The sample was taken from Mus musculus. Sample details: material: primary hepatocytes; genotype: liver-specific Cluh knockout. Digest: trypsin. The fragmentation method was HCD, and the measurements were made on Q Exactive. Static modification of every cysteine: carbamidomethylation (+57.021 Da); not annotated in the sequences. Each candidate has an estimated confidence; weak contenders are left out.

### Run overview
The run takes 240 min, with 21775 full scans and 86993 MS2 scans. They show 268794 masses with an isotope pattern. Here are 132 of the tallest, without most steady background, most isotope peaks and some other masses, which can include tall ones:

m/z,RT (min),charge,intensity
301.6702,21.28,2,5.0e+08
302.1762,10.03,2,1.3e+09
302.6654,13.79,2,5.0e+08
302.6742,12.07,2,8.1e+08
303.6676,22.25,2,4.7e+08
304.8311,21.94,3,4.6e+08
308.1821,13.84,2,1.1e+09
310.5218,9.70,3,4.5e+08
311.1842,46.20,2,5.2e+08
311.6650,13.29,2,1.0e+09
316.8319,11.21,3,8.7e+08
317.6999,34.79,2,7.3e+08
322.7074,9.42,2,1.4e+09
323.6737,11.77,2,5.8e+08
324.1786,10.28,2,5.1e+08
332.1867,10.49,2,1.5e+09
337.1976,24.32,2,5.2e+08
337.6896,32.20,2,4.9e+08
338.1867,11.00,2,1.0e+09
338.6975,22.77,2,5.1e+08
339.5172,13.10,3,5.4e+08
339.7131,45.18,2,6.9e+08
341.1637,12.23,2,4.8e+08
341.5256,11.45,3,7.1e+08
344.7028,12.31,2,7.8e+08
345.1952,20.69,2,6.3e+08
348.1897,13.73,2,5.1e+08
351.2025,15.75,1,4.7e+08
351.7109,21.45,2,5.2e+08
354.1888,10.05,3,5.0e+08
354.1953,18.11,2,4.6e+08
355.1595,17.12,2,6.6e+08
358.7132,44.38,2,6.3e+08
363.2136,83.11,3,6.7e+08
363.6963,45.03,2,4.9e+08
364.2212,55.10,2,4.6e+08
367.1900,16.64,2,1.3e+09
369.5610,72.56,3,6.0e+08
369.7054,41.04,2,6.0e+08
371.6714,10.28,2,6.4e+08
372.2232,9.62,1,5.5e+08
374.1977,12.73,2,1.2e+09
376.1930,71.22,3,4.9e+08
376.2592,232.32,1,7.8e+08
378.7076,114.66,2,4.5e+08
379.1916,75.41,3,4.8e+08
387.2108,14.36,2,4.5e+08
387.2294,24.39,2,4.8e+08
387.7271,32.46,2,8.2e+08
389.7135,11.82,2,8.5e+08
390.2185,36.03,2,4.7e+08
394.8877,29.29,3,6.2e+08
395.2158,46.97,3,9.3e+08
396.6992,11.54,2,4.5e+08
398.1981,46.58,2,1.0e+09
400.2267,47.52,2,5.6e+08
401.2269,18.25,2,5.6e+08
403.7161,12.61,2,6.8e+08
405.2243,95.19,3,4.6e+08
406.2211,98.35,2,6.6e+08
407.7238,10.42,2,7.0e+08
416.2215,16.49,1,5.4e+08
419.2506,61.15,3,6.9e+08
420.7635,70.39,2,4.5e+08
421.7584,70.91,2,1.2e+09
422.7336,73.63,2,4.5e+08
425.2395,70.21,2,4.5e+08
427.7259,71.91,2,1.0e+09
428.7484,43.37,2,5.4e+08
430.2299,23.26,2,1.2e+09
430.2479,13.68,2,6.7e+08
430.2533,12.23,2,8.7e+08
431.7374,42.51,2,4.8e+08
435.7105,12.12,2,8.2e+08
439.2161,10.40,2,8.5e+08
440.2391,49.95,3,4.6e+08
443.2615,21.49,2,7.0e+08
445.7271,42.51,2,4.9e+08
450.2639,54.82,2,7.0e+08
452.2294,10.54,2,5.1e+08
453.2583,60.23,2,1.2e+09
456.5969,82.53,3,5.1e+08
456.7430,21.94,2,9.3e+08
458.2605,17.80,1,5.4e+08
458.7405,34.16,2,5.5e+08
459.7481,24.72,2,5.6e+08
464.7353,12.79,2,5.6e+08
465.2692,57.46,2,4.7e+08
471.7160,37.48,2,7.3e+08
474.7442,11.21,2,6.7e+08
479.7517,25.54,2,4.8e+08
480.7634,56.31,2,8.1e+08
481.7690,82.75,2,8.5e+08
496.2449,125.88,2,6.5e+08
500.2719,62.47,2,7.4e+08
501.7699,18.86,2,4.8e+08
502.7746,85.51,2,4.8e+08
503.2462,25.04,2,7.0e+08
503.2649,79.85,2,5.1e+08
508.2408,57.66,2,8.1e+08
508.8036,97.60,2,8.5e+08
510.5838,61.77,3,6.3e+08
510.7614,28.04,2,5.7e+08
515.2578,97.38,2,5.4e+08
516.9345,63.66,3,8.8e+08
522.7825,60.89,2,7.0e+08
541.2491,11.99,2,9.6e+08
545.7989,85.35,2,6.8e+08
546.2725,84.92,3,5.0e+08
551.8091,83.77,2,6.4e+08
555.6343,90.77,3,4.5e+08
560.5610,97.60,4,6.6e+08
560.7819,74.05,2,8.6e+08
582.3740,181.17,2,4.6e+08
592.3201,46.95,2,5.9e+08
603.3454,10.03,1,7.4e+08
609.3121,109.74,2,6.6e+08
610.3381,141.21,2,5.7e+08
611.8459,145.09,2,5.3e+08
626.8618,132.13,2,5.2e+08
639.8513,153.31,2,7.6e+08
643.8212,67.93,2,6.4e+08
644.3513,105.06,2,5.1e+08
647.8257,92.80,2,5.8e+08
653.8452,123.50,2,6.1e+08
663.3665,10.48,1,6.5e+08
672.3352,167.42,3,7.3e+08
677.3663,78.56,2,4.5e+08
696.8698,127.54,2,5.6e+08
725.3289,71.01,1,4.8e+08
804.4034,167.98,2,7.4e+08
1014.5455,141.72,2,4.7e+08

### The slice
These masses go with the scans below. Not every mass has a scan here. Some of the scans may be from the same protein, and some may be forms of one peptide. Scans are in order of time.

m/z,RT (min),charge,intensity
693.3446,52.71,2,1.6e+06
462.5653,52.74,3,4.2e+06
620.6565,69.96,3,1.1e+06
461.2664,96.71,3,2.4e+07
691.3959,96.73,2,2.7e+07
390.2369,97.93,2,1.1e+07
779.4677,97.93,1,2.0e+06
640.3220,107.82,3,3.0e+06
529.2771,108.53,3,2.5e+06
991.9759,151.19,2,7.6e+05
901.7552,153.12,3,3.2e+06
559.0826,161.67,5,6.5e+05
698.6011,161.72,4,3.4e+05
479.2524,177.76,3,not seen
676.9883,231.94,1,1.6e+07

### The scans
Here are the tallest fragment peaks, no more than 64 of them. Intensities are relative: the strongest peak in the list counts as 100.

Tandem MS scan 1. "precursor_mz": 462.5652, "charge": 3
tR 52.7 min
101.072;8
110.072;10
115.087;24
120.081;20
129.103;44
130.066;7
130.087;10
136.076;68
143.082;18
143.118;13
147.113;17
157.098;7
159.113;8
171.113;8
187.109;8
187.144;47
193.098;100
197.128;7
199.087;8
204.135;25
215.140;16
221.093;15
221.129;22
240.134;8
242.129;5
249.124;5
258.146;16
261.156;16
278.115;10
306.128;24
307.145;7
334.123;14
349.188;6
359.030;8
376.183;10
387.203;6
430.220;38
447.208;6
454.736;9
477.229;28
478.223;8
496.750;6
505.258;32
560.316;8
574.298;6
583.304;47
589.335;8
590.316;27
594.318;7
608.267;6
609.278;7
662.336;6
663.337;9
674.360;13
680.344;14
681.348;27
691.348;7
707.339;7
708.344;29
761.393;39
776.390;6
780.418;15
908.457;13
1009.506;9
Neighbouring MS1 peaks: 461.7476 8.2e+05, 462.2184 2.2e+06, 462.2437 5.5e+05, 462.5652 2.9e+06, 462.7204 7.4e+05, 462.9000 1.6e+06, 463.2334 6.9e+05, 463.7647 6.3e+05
Ranked matches:
1) GYGVTFSNGERAK (confidence 99%)
Source protein: a variant or close relative of Cytochrome P450 2A12 (Cyp2a12, P56593)
Marked peaks:
ion	m/z
y1	147.11
y5	560.32
y6	674.36
y7	761.39
y8	908.46
y8++	454.74
y9	1009.51
y9++	505.26
y11++	583.30
b2	221.09
b3	278.12
y1-H2O	129.10
y1-NH3	130.09
y9-NH3++	496.75
y11-H2O++	574.30
a2	193.10
int. GVT-H2O	240.13
int. GVT	258.15
immonium F	120.08
immonium Y	136.08

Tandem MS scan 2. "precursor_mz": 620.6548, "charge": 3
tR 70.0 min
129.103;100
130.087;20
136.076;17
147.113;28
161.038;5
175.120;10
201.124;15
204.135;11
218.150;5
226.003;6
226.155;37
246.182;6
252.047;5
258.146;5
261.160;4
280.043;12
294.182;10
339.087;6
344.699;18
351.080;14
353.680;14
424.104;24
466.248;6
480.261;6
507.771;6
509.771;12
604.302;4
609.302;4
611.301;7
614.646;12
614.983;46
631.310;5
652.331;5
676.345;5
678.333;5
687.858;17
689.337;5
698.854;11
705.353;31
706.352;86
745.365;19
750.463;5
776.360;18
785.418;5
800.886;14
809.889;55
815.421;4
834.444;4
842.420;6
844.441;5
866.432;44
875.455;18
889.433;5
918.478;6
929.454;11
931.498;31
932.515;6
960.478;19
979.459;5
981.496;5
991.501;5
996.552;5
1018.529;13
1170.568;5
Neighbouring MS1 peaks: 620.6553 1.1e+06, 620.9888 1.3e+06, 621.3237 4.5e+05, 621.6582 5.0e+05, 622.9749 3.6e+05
Ranked matches:
1) KLEDINESPKPEGFTR (confidence 99%)
Source protein: a variant or close relative of Cytochrome P450 2A12 (Cyp2a12, P56593)
Marked peaks:
ion	m/z
y1	175.12
y4	480.26
y5	609.30
y6	706.35
y6++	353.68
y7	834.44
y8	931.50
y8++	466.25
y9	1018.53
y9++	509.77
y11++	631.31
y12++	687.86
y13++	745.37
y14++	809.89
y15++	866.43
b7	842.42
b8	929.45
y6-NH3	689.34
y14-H2O++	800.89
precursor-H2O+++	614.65
precursor-NH3+++	614.98
int. PK	226.16

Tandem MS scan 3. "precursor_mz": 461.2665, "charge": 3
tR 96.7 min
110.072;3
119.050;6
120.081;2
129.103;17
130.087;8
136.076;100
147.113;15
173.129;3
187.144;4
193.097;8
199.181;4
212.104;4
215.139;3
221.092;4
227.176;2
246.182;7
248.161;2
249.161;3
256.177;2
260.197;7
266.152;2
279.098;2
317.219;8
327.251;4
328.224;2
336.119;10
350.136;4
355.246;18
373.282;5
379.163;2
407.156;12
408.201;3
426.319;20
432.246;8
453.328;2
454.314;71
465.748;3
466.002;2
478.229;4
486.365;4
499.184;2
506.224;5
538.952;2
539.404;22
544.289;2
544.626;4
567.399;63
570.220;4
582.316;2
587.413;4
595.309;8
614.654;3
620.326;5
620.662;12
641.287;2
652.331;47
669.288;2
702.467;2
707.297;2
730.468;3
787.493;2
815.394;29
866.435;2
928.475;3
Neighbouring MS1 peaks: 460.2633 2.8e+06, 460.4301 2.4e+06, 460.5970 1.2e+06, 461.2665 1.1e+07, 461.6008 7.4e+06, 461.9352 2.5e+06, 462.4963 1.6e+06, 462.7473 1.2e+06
Ranked matches:
1) RVVVLYGYDAVK (confidence 99%)
Source protein: Cytochrome P450 2A12 (Cyp2a12, P56593)
Marked peaks:
ion	m/z
y1	147.11
y2	246.18
y3	317.22
y4	432.25
y5	595.31
y6	652.33
y7	815.39
y7++	408.20
y8	928.48
b2	256.18
b3	355.25
b4	454.31
b5	567.40
b6	730.47
y1-H2O	129.10
y1-NH3	130.09
a3	327.25
a4	426.32
a5	539.40
a6	702.47
int. YG-CO	193.10
int. YG	221.09
int. YD	279.10
int. GYD	336.12
int. YDA	350.14
int. GYDA	407.16
int. YGYD	499.18
immonium Y	136.08

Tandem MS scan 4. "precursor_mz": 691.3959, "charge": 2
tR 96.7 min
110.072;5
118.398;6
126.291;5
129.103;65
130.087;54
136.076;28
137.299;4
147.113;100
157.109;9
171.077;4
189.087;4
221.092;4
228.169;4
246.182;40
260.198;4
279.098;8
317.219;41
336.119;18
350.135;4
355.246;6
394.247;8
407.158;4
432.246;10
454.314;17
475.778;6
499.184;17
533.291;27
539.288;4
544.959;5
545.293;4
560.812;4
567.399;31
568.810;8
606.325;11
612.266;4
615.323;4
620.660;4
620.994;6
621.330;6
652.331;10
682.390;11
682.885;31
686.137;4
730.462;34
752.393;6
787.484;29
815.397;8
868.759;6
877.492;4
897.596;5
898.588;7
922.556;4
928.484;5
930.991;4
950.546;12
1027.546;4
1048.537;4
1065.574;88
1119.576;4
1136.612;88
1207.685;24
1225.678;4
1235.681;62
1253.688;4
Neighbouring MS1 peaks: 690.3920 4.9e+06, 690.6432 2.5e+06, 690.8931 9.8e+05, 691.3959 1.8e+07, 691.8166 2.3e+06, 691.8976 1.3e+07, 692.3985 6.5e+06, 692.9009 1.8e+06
Same neutral mass as scan 3, at another charge and at about the same time. Recurring here: scan 3's b6, y1, y2, y3, y4, y6, y7 and y8.
Ranked matches:
1) RVVVLYGYDAVK (confidence 99%)
Source protein: Cytochrome P450 2A12 (Cyp2a12, P56593)
Marked peaks:
ion	m/z
y1	147.11
y2	246.18
y3	317.22
y4	432.25
y6	652.33
y7	815.40
y8	928.48
y9	1027.55
y11	1225.68
b3	355.25
b4	454.31
b5	567.40
b6	730.46
b7	787.48
b7++	394.25
b8	950.55
b8++	475.78
b9	1065.57
b9++	533.29
b10	1136.61
b10++	568.81
b11	1235.68
y1-H2O	129.10
y1-NH3	130.09
y2-H2O	228.17
y11-H2O	1207.69
b10-NH3	1119.58
a8	922.56
precursor-H2O++	682.39
precursor-NH3++	682.89
int. YG	221.09
int. YD	279.10
int. GYD	336.12
int. YDA	350.14
int. GYDA	407.16
int. YGYD	499.18
immonium Y	136.08

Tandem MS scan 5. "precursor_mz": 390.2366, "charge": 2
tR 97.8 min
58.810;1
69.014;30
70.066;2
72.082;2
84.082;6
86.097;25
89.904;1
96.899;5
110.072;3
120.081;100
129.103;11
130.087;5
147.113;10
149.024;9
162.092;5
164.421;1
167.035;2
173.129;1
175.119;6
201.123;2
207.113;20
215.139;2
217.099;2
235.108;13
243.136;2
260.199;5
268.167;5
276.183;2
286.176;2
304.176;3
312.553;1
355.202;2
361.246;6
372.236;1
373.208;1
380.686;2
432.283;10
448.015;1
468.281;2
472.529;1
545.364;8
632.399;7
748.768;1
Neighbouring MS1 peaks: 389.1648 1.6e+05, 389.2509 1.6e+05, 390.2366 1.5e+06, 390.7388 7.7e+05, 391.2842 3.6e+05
Ranked matches:
1) FSIATLK (confidence 99%)
Source protein: a variant or close relative of Cytochrome P450 2A12 (Cyp2a12, P56593)
Marked peaks:
ion	m/z
y1	147.11
y2	260.20
y3	361.25
y4	432.28
y5	545.36
y6	632.40
b2	235.11
y1-H2O	129.10
y1-NH3	130.09
b2-H2O	217.10
a2	207.11
int. SI-CO	173.13
int. SI	201.12
int. TL	215.14
int. IAT-H2O	268.17
int. IAT	286.18
int. SIAT	373.21
immonium K-NH3	84.08
immonium L/I	86.10
immonium F	120.08

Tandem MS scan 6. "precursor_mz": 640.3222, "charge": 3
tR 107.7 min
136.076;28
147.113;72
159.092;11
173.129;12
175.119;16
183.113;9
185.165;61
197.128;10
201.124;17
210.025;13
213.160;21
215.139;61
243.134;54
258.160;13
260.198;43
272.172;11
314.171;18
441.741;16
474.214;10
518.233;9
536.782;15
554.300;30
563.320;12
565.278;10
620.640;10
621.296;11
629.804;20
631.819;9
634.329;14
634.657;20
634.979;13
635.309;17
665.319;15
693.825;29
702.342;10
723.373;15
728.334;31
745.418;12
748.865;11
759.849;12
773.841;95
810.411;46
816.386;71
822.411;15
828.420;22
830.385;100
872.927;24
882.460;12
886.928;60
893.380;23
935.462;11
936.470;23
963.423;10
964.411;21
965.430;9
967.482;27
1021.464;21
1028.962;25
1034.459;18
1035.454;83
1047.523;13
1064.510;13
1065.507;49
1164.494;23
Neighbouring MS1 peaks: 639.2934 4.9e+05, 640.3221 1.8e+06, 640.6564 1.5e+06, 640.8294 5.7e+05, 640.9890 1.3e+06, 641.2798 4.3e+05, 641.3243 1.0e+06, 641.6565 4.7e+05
Ranked matches:
1) RGMEERIQEEAGCLIK (confidence 99%)
Source protein: a variant or close relative of Cytochrome P450 2A12 (Cyp2a12, P56593)
Marked peaks:
ion	m/z
y1	147.11
y2	260.20
y9	1047.52
y12++	723.37
b4	474.21
b9++	565.28
b10++	629.80
b11++	665.32
b12++	693.83
b13++	773.84
b14++	830.39
b15++	886.93
y15-H2O++	872.93
precursor-H2O+++	634.33
precursor-NH3+++	634.66

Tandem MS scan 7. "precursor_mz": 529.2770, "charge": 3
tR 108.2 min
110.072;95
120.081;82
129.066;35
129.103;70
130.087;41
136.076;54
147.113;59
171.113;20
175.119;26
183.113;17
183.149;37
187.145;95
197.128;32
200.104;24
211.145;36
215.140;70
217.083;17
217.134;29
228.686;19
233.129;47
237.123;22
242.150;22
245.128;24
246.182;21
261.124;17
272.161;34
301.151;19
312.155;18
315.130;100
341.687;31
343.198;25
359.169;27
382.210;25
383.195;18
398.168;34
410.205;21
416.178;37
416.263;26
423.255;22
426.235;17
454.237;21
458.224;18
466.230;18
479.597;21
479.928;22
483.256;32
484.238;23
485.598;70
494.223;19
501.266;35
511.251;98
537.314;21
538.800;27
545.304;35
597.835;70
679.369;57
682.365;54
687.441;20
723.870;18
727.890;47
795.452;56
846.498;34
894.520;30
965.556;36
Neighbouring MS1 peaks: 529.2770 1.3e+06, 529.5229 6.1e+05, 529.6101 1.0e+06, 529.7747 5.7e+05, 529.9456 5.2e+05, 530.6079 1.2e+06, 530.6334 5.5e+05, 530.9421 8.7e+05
Ranked matches:
1) MPYTQAVIHEIQR (confidence 99%)
Source protein: a variant or close relative of Cytochrome P450 2A12 (Cyp2a12, P56593)
Marked peaks:
ion	m/z
y1	175.12
y3	416.26
y4	545.30
y5	682.37
y5++	341.69
y6	795.45
y7	894.52
y8	965.56
y10++	597.84
y11++	679.37
y12++	727.89
y12+++	485.60
y9-NH3++	538.80
int. TQA	301.15
immonium H	110.07
immonium Y	136.08

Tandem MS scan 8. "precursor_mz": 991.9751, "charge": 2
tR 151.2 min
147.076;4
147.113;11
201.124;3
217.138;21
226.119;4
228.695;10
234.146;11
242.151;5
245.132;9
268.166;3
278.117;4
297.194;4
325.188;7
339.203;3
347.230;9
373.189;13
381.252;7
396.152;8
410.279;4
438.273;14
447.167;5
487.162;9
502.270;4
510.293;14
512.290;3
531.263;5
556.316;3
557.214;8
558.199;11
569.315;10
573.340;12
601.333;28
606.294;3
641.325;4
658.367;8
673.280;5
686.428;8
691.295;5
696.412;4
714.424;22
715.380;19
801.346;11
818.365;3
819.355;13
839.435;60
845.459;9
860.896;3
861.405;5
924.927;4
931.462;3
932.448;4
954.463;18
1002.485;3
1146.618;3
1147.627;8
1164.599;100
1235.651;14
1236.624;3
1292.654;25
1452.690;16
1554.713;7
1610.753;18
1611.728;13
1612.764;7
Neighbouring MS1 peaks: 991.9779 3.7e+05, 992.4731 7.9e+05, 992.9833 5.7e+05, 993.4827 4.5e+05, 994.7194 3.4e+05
Ranked matches:
1) MLQGTCGAPIDPTMYLSK (confidence 99%)
Source protein: a variant or close relative of Cytochrome P450 2A12 (Cyp2a12, P56593)
Marked peaks:
ion	m/z
y1	147.11
y2	234.15
y3	347.23
y4	510.29
y7	839.44
y8	954.46
y10	1164.60
y12	1292.65
y13	1452.69
y15	1610.75
b2	245.13
b3	373.19
b5	531.26
b6	691.30
b8	819.36
y16-NH3++	861.41
b6-H2O	673.28
b8-H2O	801.35
a2	217.14
int. LS	201.12
int. GAP	226.12
int. LQ	242.15
int. GAPI	339.20
int. QGTC	447.17
int. PTMYL	606.29

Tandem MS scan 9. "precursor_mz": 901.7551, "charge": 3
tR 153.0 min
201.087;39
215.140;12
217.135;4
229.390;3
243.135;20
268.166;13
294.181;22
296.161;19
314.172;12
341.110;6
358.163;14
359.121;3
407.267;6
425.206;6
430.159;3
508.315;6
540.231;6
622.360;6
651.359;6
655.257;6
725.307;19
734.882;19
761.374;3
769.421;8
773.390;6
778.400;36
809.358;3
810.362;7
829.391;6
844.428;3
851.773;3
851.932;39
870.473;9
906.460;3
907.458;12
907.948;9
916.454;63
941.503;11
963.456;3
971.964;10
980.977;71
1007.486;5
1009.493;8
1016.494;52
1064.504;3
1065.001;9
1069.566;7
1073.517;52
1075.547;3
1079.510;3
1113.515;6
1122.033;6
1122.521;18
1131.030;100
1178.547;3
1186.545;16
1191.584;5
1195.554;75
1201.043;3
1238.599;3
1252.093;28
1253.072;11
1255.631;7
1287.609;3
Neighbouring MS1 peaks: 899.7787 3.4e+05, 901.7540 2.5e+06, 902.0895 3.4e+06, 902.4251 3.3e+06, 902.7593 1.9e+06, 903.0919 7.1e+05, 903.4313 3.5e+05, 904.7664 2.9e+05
Ranked matches:
1) EALEDNAEEFSGRGEQATFNTLFK (confidence 99%)
Source protein: a variant or close relative of Cytochrome P450 2A12 (Cyp2a12, P56593)
Marked peaks:
ion	m/z
y2	294.18
y3	407.27
y4	508.32
y5	622.36
y6	769.42
y7	870.47
y8	941.50
y9	1069.57
y11	1255.63
y13++	734.88
y14++	778.40
y15++	851.93
y16++	916.45
y17++	980.98
y18++	1016.49
y19++	1073.52
y20++	1131.03
y21++	1195.55
y22++	1252.09
y23++	1287.61
b2	201.09
b3	314.17
y11-NH3	1238.60
y16-H2O++	907.46
y16-NH3++	907.95
y17-H2O++	971.96
y18-H2O++	1007.49
y19-H2O++	1064.50
y19-NH3++	1065.00
y20-H2O++	1122.03
y20-NH3++	1122.52
y21-H2O++	1186.55
b3-H2O	296.16
b4-H2O	425.21
b5-H2O	540.23
b6-NH3	655.26
b7-H2O	725.31
int. TL	215.14
int. LE	243.14
int. EDN-H2O	341.11
int. LED	358.16
int. EDN	359.12
int. EDNA	430.16

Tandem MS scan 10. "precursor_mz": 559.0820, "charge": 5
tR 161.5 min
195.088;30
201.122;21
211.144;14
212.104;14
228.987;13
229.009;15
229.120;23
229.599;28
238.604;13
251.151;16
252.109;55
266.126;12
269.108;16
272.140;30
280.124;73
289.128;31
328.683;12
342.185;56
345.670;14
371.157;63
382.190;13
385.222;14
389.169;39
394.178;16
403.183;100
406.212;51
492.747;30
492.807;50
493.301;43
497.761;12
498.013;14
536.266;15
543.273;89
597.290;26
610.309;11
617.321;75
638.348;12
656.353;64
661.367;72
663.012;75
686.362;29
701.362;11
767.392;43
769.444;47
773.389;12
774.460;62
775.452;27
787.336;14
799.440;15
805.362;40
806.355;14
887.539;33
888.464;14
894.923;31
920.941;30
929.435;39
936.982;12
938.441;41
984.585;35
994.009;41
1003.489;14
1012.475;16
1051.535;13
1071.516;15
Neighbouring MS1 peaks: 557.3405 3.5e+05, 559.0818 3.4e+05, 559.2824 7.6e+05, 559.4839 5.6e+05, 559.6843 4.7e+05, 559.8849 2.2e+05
Ranked matches:
1) HNHSTLDPNSPRGFIDSFLIHMQK (confidence 99%)
Source protein: a variant or close relative of Cytochrome P450 2A12 (Cyp2a12, P56593)
Marked peaks:
ion	m/z
y3	406.21
y4	543.27
y4++	272.14
y5	656.35
y5++	328.68
y6	769.44
y6++	385.22
y15++	888.46
y17++	994.01
y17+++	663.01
y18++	1051.54
y18+++	701.36
b2	252.11
b3	389.17
b3++	195.09
b4++	238.60
b5++	289.13
b6++	345.67
b7	805.36
b7++	403.18
b16++	894.92
b17++	938.44
y16-NH3++	936.98
b3-H2O	371.16
b4-H2O++	229.60
b5-H2O++	280.12
b7-H2O++	394.18
b17-H2O++	929.44
int. LD-CO	201.12
int. PN	212.10
int. LD	229.12
int. IH	251.15
int. HM	269.11
int. IHM	382.19
int. PRGFID	686.36

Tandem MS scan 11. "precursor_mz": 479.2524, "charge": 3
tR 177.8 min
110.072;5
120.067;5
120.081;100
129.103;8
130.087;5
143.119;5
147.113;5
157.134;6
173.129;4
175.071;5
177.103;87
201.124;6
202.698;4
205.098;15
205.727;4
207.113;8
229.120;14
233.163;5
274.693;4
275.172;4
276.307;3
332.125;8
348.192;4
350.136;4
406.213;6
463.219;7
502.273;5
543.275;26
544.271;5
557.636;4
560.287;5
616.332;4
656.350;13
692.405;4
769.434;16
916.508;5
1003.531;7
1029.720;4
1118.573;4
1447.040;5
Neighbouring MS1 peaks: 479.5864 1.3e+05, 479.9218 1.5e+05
Relative to scan 10, the neutral mass is about 1355.64 Da lighter. Shared peaks include scan 10's y3, y4, y5 and y6.
Ranked matches:
1) GFIDSFLIHMQK (confidence 99%)
Source protein: a variant or close relative of Cytochrome P450 2A12 (Cyp2a12, P56593)
Marked peaks:
ion	m/z
y1	147.11
y2	275.17
y3	406.21
y4	543.28
y5	656.35
y6	769.43
y7	916.51
y8	1003.53
y8++	502.27
y9	1118.57
y10++	616.33
b2	205.10
y1-H2O	129.10
y1-NH3	130.09
a2	177.10
int. ID-CO	201.12
int. ID	229.12
int. DSF-H2O	332.13
int. SFL	348.19
int. DSF	350.14
int. FIDS	463.22
immonium H	110.07
immonium F	120.08

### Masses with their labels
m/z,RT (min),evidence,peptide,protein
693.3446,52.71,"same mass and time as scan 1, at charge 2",GYGVTFSNGERAK,a variant or close relative of Cyp2a12
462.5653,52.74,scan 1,GYGVTFSNGERAK,a variant or close relative of Cyp2a12
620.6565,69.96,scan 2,KLEDINESPKPEGFTR,a variant or close relative of Cyp2a12
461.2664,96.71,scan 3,RVVVLYGYDAVK,Cyp2a12
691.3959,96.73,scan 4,RVVVLYGYDAVK,Cyp2a12
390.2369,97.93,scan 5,FSIATLK,a variant or close relative of Cyp2a12
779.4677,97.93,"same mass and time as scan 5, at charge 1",FSIATLK,a variant or close relative of Cyp2a12
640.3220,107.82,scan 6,RGMEERIQEEAGCLIK,a variant or close relative of Cyp2a12
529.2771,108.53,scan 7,MPYTQAVIHEIQR,a variant or close relative of Cyp2a12
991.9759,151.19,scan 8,MLQGTCGAPIDPTMYLSK,a variant or close relative of Cyp2a12
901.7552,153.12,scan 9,EALEDNAEEFSGRGEQATFNTLFK,a variant or close relative of Cyp2a12
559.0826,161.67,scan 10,HNHSTLDPNSPRGFIDSFLIHMQK,a variant or close relative of Cyp2a12
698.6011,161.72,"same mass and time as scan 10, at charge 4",HNHSTLDPNSPRGFIDSFLIHMQK,a variant or close relative of Cyp2a12
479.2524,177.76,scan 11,GFIDSFLIHMQK,a variant or close relative of Cyp2a12
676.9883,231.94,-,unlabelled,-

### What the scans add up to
- Scans 1, 2, 3, 4, 5, 6, 7, 8, 9, 10 and 11: 10 peptides of Cytochrome P450 2A12 (Cyp2a12, P56593) or of its close relatives.